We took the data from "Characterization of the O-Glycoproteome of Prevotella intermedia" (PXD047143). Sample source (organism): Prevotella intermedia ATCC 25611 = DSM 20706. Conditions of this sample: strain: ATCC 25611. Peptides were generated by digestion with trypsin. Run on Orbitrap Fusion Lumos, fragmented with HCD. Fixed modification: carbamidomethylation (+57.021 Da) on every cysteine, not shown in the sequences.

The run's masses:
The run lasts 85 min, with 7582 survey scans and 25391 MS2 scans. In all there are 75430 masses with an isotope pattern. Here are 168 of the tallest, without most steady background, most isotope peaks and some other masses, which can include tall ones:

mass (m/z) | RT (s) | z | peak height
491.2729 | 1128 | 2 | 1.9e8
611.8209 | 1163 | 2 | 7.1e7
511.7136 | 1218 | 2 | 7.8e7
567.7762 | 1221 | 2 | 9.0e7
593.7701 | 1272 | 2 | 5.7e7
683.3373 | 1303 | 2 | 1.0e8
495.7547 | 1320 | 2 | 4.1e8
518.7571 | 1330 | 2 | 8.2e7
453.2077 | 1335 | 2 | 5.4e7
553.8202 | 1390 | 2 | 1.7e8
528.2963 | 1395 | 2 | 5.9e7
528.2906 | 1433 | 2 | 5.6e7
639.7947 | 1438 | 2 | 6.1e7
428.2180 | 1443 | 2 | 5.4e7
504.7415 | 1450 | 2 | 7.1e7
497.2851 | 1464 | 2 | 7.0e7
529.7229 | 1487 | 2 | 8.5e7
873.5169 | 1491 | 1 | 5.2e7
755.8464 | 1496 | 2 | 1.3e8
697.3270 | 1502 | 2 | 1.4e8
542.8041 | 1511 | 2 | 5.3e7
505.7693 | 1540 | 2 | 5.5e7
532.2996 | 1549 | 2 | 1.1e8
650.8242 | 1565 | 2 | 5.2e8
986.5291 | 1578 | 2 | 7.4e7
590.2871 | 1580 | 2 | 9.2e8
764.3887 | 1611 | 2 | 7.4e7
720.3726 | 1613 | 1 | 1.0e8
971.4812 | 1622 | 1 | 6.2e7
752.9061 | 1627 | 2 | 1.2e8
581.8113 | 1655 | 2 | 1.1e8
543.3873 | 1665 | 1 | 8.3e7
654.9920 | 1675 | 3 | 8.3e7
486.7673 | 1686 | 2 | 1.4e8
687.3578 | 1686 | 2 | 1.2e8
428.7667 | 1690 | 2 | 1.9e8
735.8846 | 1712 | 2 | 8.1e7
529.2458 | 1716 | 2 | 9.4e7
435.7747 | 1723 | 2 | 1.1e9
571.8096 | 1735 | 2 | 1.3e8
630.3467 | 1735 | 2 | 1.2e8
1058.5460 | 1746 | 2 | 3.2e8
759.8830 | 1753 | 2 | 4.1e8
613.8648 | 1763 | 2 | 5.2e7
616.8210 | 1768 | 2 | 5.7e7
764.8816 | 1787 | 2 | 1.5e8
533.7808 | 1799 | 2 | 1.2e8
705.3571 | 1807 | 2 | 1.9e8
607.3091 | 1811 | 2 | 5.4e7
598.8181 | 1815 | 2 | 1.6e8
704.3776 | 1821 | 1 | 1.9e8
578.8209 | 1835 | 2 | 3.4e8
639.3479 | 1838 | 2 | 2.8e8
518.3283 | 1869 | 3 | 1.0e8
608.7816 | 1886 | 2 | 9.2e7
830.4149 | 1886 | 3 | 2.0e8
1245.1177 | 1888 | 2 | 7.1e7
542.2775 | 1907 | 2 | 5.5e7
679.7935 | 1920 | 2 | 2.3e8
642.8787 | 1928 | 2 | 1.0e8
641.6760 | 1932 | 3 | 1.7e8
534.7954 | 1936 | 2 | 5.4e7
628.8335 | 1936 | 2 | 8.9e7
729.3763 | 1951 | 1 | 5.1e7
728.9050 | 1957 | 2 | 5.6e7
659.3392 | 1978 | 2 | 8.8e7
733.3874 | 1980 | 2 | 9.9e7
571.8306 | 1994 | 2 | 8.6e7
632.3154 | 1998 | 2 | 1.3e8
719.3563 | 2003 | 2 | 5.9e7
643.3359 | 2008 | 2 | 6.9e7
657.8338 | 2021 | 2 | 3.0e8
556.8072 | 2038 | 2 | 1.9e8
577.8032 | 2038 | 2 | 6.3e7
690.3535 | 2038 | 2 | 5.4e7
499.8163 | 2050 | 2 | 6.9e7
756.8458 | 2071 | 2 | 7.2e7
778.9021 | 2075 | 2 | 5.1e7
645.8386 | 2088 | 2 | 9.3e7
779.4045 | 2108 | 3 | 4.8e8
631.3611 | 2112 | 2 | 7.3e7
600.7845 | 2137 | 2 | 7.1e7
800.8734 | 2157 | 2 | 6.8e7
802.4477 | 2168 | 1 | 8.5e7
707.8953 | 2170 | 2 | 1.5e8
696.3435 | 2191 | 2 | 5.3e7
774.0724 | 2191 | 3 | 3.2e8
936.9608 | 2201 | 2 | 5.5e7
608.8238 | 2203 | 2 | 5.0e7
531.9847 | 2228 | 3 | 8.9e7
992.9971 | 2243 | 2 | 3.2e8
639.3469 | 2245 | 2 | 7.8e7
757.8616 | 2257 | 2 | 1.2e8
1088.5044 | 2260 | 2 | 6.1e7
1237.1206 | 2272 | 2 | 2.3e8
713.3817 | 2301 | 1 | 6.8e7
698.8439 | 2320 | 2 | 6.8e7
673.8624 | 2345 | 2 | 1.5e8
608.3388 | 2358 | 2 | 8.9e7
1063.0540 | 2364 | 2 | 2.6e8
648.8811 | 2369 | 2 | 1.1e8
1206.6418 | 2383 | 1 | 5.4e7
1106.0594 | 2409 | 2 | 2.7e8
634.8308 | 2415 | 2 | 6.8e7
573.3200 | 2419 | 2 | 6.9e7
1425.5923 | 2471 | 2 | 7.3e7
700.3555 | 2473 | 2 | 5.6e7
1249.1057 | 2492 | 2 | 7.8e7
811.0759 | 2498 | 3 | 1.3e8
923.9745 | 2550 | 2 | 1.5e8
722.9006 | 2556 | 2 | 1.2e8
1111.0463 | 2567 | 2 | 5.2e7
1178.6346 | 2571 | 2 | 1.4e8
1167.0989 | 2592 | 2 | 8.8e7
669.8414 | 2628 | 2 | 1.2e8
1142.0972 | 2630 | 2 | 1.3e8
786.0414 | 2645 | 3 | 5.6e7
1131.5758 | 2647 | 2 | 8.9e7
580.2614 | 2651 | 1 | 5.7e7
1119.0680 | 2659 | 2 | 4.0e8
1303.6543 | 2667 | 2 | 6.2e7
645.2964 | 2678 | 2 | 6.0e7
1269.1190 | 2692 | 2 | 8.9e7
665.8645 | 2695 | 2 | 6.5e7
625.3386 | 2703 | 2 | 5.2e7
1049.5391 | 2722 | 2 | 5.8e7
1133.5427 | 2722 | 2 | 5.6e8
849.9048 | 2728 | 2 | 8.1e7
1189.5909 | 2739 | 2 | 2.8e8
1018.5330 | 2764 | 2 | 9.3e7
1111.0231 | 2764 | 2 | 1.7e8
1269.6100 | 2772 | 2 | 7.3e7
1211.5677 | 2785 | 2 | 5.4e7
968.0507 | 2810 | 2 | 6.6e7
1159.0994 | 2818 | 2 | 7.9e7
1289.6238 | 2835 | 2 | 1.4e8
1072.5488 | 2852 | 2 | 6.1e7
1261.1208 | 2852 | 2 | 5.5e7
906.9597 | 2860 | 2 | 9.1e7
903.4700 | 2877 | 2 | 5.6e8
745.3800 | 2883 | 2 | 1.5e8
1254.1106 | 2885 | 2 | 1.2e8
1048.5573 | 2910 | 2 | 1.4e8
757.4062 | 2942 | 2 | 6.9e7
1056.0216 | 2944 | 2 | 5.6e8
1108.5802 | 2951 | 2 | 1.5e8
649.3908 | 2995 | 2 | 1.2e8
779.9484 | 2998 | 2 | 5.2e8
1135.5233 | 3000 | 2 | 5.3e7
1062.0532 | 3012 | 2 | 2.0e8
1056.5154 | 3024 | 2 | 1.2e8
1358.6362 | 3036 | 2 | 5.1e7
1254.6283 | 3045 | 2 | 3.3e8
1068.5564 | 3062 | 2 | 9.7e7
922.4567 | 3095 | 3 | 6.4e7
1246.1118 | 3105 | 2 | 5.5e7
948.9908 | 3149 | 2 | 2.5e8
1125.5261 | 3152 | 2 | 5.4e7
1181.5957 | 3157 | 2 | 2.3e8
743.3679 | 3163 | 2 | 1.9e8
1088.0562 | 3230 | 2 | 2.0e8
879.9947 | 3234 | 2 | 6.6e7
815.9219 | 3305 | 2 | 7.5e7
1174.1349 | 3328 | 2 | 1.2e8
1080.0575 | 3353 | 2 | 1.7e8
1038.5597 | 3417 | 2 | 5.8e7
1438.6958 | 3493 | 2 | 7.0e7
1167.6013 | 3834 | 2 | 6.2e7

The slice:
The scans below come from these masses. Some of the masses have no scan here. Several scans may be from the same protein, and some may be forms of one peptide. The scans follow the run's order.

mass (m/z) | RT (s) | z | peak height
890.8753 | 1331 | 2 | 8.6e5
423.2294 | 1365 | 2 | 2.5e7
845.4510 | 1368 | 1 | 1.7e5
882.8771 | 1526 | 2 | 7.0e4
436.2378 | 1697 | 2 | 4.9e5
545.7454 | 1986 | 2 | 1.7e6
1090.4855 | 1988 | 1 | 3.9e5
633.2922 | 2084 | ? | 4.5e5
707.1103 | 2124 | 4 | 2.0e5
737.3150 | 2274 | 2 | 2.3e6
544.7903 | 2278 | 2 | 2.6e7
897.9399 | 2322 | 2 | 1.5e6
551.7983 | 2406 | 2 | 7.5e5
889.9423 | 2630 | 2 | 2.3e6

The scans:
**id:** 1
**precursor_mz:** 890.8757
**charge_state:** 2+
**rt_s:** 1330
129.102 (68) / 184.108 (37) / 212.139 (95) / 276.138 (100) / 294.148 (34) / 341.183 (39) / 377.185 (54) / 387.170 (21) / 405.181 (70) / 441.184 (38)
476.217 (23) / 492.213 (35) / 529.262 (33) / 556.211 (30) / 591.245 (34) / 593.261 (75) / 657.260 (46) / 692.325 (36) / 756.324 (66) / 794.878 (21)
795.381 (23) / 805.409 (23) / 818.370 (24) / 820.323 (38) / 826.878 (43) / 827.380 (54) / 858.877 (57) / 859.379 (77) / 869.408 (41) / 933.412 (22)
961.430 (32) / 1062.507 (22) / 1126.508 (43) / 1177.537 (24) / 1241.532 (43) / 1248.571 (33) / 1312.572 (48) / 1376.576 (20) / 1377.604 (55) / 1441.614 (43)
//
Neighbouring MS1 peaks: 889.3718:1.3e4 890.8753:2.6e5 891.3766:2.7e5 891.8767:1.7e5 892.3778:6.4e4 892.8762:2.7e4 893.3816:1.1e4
Annotation: y3 441.184, y4 556.211, y5 657.260, y6 820.323, y7 933.412, y11 1376.576, b2 276.138, b3 405.181, b4 476.217, b5 591.245, b8 961.430, y1-18 129.102, b2-64 212.139, b3-64 341.183, b3-18 387.170, a3 377.185, parent-64(2+) 858.877, parent-64(2+)+i 859.379
Best candidate: M[+15.9949]KEADEQLYTDMM[+31.9898]K (55%); M[+15.9949]KEADEQLYTDM[+31.9898]MK (30%)

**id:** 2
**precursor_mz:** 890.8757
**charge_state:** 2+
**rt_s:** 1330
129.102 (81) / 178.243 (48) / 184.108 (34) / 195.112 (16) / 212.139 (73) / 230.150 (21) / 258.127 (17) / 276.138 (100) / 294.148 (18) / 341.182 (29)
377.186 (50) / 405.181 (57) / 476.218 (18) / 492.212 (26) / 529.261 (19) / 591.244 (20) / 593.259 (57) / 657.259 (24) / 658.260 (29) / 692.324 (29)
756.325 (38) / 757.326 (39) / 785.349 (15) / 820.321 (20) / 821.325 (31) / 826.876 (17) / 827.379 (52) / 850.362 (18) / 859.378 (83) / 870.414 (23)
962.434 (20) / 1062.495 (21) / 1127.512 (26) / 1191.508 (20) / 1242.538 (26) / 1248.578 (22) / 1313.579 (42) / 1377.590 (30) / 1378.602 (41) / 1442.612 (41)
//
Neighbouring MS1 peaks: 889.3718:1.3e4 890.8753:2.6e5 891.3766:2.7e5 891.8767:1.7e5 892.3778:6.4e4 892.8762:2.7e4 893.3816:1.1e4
Annotation: y5 657.259, y6 820.321, b2 276.138, b3 405.181, b4 476.218, b5 591.244, y1-18 129.102, b2-64 212.139, b2-18 258.127, b3-64 341.182, a3 377.186
Best candidate: M[+15.9949]KEADEQLYTDM[+31.9898]MK (20%); M[+15.9949]KEADEQLYTDMM[+31.9898]K (15%); none of these (65%)

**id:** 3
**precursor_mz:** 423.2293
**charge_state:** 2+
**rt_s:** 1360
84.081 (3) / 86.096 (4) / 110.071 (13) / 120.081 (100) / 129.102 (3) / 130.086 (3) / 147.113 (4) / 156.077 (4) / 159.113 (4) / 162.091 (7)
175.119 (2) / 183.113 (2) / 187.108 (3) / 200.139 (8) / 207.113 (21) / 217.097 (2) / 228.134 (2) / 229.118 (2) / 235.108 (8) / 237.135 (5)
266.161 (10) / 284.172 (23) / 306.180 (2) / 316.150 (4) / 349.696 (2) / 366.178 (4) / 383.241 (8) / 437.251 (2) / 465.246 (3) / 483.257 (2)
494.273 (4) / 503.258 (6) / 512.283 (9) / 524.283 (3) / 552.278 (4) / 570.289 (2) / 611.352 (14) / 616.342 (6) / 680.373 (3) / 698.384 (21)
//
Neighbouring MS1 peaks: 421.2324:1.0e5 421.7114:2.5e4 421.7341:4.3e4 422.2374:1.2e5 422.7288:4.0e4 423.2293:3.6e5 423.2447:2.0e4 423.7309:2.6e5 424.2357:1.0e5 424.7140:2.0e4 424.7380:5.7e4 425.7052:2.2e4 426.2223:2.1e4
Annotation: y1 147.113, y2 284.172, y3 383.241, y4 512.283, y5 611.352, y5(2+) 306.180, y6 698.384, y6(2+) 349.696, b2 235.108, y1-18 129.102, y1-17 130.086, y2-18 266.161, y4-18 494.273, y6-18 680.373, b2-18 217.097, a2 207.113, int SV-28 159.113, int SV 187.108, int VE 229.118, int VH 237.135, int SVE 316.150, int EVH 366.178, int VEVH 465.246, imm. K-17 84.081, imm. H 110.071, imm. F 120.081
Best candidate: FSVEVHK (99%)

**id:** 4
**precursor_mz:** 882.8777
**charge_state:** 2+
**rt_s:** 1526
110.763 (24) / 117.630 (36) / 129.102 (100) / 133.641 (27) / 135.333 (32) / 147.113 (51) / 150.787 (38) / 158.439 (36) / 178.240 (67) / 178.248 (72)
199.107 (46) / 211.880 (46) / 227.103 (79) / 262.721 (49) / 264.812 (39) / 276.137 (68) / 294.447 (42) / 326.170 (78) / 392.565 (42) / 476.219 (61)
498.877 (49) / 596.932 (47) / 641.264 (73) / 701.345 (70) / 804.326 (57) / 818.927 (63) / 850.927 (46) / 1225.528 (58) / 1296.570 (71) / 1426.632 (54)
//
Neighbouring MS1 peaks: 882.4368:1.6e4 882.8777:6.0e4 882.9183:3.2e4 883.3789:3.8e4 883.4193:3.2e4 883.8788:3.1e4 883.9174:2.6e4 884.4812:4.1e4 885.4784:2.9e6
Annotation: y1 147.113, y5 641.264, y6 804.326, b2 276.137, b4 476.219, y1-18 129.102, y11-64 1296.570
Best candidate: M[+15.9949]KEADEQLYTDM[+15.9949]MK (55%); M[+15.9949]KEADEQLYTDMM[+15.9949]K (30%)

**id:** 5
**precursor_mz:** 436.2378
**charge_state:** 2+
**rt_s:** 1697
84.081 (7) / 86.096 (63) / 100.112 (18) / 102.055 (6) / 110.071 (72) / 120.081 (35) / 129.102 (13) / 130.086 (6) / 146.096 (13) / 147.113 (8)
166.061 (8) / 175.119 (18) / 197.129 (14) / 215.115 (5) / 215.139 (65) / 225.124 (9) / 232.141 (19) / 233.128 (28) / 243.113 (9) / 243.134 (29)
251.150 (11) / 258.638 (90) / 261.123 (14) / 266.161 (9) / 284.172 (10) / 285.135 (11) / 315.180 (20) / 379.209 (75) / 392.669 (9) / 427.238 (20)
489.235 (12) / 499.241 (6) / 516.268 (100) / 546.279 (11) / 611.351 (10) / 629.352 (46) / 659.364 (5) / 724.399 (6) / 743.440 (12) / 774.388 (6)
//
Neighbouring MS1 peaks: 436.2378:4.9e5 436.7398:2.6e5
Annotation: y1 147.113, y2 284.172, y5 611.351, b2 261.123, b4 489.235, y1-18 129.102, y1-17 130.086, y2-18 266.161, b2-18 243.113, a1 146.096, a2 233.128, imm. K-17 84.081, imm. E 102.055, imm. H 110.071, imm. F 120.081
Best candidate: [+26.0157]-FSVEVHK (35%); none of these (65%)

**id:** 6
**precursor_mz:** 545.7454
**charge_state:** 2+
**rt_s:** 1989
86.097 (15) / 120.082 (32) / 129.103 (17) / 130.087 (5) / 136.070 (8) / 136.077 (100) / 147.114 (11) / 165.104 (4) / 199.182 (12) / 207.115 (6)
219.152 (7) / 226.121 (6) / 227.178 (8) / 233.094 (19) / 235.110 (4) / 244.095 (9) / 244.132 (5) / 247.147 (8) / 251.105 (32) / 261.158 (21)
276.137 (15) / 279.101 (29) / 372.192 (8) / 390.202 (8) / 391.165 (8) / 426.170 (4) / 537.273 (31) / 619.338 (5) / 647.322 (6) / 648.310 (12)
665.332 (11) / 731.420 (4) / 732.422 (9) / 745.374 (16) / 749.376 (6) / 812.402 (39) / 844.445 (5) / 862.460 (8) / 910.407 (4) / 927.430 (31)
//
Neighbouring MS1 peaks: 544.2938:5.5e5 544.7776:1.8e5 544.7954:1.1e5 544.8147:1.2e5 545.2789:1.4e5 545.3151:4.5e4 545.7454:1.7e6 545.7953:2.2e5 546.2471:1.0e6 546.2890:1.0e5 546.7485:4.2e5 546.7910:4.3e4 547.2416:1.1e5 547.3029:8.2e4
Annotation: y1 147.114, y2 261.158, y3 390.202, y4 537.273, y5 665.332, y6 812.402, y7 927.430, b2 279.101, b3 426.170, y1-18 129.103, y1-17 130.087, y2-17 244.132, y3-18 372.192, y5-18 647.322, y5-17 648.310, y7-17 910.407, a2 251.105, int EN 244.095, int FQ 276.137, int DFQ 391.165, imm. F 120.082, imm. Y 136.077
Best candidate: YDFQFENK (99%)

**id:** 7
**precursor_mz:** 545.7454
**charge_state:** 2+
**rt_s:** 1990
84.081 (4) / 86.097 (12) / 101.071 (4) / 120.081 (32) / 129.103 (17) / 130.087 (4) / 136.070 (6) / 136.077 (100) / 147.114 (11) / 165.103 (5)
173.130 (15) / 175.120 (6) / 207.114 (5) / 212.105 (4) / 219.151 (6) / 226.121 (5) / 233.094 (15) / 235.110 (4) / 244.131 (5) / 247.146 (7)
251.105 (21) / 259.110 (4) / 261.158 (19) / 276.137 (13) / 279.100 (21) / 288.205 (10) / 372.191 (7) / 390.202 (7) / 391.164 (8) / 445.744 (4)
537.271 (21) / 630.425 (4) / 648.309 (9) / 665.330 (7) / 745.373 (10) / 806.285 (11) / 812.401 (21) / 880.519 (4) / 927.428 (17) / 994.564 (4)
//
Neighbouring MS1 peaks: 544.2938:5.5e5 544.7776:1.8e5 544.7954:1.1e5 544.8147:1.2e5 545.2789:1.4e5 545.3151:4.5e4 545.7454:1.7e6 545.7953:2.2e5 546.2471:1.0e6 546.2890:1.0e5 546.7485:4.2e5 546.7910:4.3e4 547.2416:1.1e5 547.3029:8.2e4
The same precursor as scan 6 and at about the same time. Shared peaks include that scan's b2, y1, y2, y3, y4, y5, y6 and y7.
Annotation: y1 147.114, y2 261.158, y3 390.202, y4 537.271, y5 665.330, y6 812.401, y7 927.428, b2 279.100, y1-18 129.103, y1-17 130.087, y2-17 244.131, y3-18 372.191, y5-17 648.309, a2 251.105, int FQ 276.137, int DFQ 391.164, imm. K-17 84.081, imm. Q 101.071, imm. F 120.081, imm. Y 136.077
Best candidate: YDFQFENK (99%)

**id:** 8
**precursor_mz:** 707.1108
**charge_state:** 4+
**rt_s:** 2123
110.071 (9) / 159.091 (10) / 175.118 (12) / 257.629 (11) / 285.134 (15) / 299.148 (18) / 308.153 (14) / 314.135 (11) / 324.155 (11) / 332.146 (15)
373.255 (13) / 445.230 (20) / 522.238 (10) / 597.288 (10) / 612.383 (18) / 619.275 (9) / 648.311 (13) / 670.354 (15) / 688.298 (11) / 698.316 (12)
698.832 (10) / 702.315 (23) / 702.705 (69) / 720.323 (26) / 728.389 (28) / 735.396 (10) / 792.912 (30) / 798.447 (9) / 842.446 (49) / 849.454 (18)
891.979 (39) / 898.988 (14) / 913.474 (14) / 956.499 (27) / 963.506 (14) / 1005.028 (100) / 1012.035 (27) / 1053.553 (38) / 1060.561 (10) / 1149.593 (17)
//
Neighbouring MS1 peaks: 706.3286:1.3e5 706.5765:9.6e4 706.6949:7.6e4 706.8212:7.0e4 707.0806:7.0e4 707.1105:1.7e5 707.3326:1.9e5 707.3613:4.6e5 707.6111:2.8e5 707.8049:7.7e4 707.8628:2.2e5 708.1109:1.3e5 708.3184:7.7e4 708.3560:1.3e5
Annotation: y1 175.118, y3 373.255, y5 648.311, y12(2+) 728.389, y13(2+) 792.912, y14(2+) 842.446, y15(2+) 891.979, y16(2+) 956.499, y17(2+) 1005.028, y17(3+) 670.354, y18(2+) 1053.553, y18(3+) 702.705, b5 619.275, b6 720.323, b9(2+) 522.238, b6-18 702.315, int PPE 324.155, imm. H 110.071
Best candidate: HAHICTPPEVVEVRPQVLDCDVVR (90%)

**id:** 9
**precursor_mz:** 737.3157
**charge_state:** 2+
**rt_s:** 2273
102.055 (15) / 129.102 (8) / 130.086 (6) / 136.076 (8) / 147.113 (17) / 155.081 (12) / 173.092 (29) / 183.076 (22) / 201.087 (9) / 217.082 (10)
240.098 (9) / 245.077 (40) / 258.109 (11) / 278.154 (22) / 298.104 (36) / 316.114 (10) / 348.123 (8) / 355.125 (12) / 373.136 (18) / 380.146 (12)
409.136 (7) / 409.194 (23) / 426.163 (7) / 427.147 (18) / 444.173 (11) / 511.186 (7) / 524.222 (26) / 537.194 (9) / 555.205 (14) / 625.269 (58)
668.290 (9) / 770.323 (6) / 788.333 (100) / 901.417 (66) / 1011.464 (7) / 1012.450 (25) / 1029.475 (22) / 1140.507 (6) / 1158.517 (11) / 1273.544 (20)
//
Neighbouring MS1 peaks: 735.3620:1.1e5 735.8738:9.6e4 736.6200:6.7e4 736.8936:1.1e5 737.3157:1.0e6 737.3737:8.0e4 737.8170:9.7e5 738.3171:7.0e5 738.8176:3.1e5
Annotation: y1 147.113, y2 278.154, y3 409.194, y4 524.222, y5 625.269, y6 788.333, y7 901.417, y8 1029.475, y9 1158.517, y10 1273.544, b2 201.087, b3 316.114, y1-18 129.102, y1-17 130.086, y6-18 770.323, y8-18 1011.464, y8-17 1012.450, y9-18 1140.507, b2-18 183.076, b3-18 298.104, b4-18 427.147, b5-18 555.205, b6-18 668.290, a1 102.055, a2 173.092, int TD 217.082, int EQ-18 240.098, int DE 245.077, int EQ 258.109, int TDM 348.123, int DEQ-18 355.125, int DEQ 373.136, int YTD 380.146, int ADEQ 444.173, int YTDM 511.186, imm. Y 136.076
Best candidate: EADEQLYTDMMK (99%)

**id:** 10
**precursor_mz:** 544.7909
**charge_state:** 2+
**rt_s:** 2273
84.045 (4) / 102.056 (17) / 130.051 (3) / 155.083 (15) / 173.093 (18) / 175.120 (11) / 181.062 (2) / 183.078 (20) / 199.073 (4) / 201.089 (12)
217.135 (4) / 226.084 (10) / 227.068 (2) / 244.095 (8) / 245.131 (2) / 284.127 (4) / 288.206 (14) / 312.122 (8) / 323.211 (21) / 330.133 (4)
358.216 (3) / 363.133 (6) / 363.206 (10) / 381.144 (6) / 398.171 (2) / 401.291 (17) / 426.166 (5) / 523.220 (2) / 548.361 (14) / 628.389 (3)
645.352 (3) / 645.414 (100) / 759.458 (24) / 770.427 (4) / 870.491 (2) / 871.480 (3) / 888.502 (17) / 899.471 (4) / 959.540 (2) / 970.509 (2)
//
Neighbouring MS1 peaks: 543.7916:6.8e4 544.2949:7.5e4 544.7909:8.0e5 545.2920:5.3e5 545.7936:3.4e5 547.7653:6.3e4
Annotation: y1 175.120, y2 288.206, y3 401.291, y4 548.361, y5 645.414, y5(2+) 323.211, y6 759.458, y7 888.502, y8 959.540, b2 201.089, b3 330.133, y5-17 628.389, y7-18 870.491, y7-17 871.480, b2-18 183.078, b3-18 312.122, b4-18 426.166, b5-18 523.220, a1 102.056, a2 173.093, int PF-28 217.135, int EN-18 226.084, int EN 244.095, int PF 245.131, int PFL 358.216, imm. E-18 84.045
Best candidate: EAENPFLLR (99%)

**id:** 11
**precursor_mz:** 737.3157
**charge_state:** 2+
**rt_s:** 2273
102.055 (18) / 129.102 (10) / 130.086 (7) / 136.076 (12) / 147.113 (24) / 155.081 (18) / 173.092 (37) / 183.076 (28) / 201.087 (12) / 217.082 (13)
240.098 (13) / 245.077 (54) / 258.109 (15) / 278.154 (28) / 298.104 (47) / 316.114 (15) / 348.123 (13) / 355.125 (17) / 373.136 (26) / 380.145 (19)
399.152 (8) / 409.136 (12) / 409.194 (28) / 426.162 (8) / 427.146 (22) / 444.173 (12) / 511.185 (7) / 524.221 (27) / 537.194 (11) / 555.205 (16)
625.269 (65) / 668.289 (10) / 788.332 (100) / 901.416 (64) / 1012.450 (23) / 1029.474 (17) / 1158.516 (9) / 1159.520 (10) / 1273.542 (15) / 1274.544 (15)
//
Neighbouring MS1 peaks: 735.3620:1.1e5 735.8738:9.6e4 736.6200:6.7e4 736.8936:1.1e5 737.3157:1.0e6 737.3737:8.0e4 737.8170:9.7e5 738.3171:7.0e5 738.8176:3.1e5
The same precursor as scan 9 and at about the same time. Recurring here: that scan's y3, y4, y5, y6, y7, y8, y9 and y10.
Annotation: y1 147.113, y2 278.154, y3 409.194, y4 524.221, y5 625.269, y6 788.332, y7 901.416, y8 1029.474, y9 1158.516, y10 1273.542, b2 201.087, b3 316.114, y1-18 129.102, y1-17 130.086, y8-17 1012.450, b2-18 183.076, b3-18 298.104, b4-18 427.146, b5-18 555.205, b6-18 668.289, a1 102.055, a2 173.092, int TD 217.082, int EQ-18 240.098, int DE 245.077, int EQ 258.109, int TDM 348.123, int DEQ-18 355.125, int DEQ 373.136, int YTD 380.145, int ADEQ 444.173, int YTDM 511.185, imm. Y 136.076, y9+i 1159.520, y10+i 1274.544
Best candidate: EADEQLYTDMMK (99%)

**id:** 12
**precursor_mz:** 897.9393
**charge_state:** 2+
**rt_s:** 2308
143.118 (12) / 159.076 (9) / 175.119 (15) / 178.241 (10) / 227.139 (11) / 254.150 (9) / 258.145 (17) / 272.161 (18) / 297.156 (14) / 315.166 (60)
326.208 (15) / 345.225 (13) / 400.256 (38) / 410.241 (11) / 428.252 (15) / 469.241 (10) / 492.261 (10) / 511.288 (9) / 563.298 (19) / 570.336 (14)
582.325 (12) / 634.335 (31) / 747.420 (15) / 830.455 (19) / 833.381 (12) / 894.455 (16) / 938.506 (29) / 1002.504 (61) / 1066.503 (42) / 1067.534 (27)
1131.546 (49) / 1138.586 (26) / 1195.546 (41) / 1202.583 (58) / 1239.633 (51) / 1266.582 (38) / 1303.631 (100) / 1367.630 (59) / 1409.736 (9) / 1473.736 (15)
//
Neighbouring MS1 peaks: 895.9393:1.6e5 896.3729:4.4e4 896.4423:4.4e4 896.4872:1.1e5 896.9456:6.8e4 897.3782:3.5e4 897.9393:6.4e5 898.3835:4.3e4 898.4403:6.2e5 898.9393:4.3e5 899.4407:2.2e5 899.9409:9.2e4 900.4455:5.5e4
Annotation: y1 175.119, y3 345.225, y4 492.261, y5 563.298, y6 634.335, y7 747.420, y8 894.455, y10 1066.503, y11 1195.546, y12 1266.582, y13 1367.630, b2 159.076, b3 258.145, b4 315.166, b5 428.252, b14 1303.631, y6-64 570.336, y8-64 830.455, y10-64 1002.504, y11-64 1131.546, y12-64 1202.583, y15-64 1473.736, b4-18 297.156, b5-18 410.241, b6-18 511.288, b7-18 582.325, a5 400.256, int GIT-18 254.150, int GIT 272.161
Best candidate: TGVGITAEGDM[+15.9949]IAAM[+15.9949]GLR (99%)

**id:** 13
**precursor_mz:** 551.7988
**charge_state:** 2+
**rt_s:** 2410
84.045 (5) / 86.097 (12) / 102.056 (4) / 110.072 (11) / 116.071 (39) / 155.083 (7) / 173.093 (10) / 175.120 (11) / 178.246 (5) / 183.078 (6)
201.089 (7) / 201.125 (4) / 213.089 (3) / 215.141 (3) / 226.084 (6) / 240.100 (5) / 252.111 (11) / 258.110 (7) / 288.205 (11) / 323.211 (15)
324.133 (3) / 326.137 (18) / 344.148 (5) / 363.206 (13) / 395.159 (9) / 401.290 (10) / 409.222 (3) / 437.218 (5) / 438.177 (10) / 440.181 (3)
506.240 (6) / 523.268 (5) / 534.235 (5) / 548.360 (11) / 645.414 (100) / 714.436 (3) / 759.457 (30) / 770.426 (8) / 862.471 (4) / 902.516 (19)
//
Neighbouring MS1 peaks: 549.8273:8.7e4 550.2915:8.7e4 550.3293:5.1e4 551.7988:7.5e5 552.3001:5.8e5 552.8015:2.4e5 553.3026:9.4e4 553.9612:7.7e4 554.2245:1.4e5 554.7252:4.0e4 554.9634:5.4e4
Compared with scan 10, this peptide measures about 14.02 Da heavier. The peaks in common include that scan's b2, y1, y2, y3, y4, y5, y5(2+) and y6. Moved by the same mass: scan 10's b3 to 344.148, y7 to 902.516.
Annotation: y1 175.120, y2 288.205, y3 401.290, y4 548.360, y5 645.414, y5(2+) 323.211, y6 759.457, y7 902.516, b2 201.089, b3 344.148, b2-18 183.078, b3-18 326.137, b4-18 440.181, a1 102.056, a2 173.093, int E[+14.0157]N-18 240.100, int E[+14.0157]N 258.110, imm. E-18 84.045, imm. L/I 86.097
Best candidate: EAE[+14.0157]NPFLLR (90%)

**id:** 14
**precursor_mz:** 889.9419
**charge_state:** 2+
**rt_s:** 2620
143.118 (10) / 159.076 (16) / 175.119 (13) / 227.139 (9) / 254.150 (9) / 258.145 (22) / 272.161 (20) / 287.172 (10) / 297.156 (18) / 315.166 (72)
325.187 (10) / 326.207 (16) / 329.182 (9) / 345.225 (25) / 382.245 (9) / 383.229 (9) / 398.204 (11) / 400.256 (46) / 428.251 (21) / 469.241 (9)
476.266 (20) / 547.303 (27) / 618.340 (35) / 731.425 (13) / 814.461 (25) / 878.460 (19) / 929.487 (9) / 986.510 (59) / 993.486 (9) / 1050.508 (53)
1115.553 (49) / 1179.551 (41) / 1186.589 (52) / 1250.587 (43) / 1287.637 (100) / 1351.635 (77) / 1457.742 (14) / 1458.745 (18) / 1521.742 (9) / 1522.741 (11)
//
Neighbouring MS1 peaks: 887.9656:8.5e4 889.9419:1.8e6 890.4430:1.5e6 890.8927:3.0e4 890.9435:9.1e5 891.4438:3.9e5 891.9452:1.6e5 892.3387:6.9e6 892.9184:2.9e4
Against scan 12, the neutral mass is about 15.99 Da lighter. The peaks in common include scan 12's b2, b3, b4, b5, y1 and y3. Shifted by that mass: scan 12's y4 to 476.266, y5 to 547.303, y6 to 618.340, y7 to 731.425, y8 to 878.460.
Annotation: y1 175.119, y3 345.225, y4 476.266, y5 547.303, y6 618.340, y7 731.425, y8 878.460, y9 993.486, y10 1050.508, y11 1179.551, y12 1250.587, y13 1351.635, y15 1521.742, b2 159.076, b3 258.145, b4 315.166, b5 428.251, y8-64 814.461, y9-64 929.487, y10-64 986.510, y11-64 1115.553, y12-64 1186.589, y13-64 1287.637, y15-64 1457.742, b4-18 297.156, a4 287.172, a5 400.256, int GIT-18 254.150, int GIT 272.161, y15-64+i 1458.745, y15+i 1522.741
Best candidate: TGVGITAEGDM[+15.9949]IAAMGLR (99%)

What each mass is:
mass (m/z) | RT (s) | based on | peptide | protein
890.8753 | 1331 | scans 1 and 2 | M[+15.9949]KEADEQLYTDMM[+31.9898]K (site uncertain) | Vitamin B12-dependent ribonucleotide reductase (A0A2D3NB63)
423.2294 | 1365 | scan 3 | FSVEVHK | Vitamin B12-dependent ribonucleotide reductase (A0A2D3NB63)
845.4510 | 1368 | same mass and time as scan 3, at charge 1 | FSVEVHK | Vitamin B12-dependent ribonucleotide reductase (A0A2D3NB63)
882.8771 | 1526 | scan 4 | M[+15.9949]KEADEQLYTDM[+15.9949]MK (site uncertain) | Vitamin B12-dependent ribonucleotide reductase (A0A2D3NB63)
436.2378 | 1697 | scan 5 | [+26.0157]-FSVEVHK (only a guess) | Vitamin B12-dependent ribonucleotide reductase (A0A2D3NB63), if the peptide is right
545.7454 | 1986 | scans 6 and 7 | YDFQFENK | Vitamin B12-dependent ribonucleotide reductase (A0A2D3NB63)
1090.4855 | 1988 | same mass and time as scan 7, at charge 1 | YDFQFENK | Vitamin B12-dependent ribonucleotide reductase (A0A2D3NB63)
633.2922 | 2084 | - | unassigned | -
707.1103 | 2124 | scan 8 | HAHICTPPEVVEVRPQVLDCDVVR | Vitamin B12-dependent ribonucleotide reductase (A0A2D3NB63)
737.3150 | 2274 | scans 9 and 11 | EADEQLYTDMMK | Vitamin B12-dependent ribonucleotide reductase (A0A2D3NB63)
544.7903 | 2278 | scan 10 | EAENPFLLR | Vitamin B12-dependent ribonucleotide reductase (A0A2D3NB63)
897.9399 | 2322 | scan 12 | TGVGITAEGDM[+15.9949]IAAM[+15.9949]GLR | Vitamin B12-dependent ribonucleotide reductase (A0A2D3NB63)
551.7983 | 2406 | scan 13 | EAE[+14.0157]NPFLLR | Vitamin B12-dependent ribonucleotide reductase (A0A2D3NB63)
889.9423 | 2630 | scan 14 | TGVGITAEGDM[+15.9949]IAAMGLR | Vitamin B12-dependent ribonucleotide reductase (A0A2D3NB63)

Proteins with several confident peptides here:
- Scans 1, 3, 4, 6, 7, 8, 9, 10, 11, 12, 13 and 14: 7 peptides of Vitamin B12-dependent ribonucleotide reductase (CTM50_05795, A0A2D3NB63). These scans cover residues 395-412, 421-427, 455-477, 675-698 and 754-761 of its 865 residues. Scans 2 and 5 may belong here too.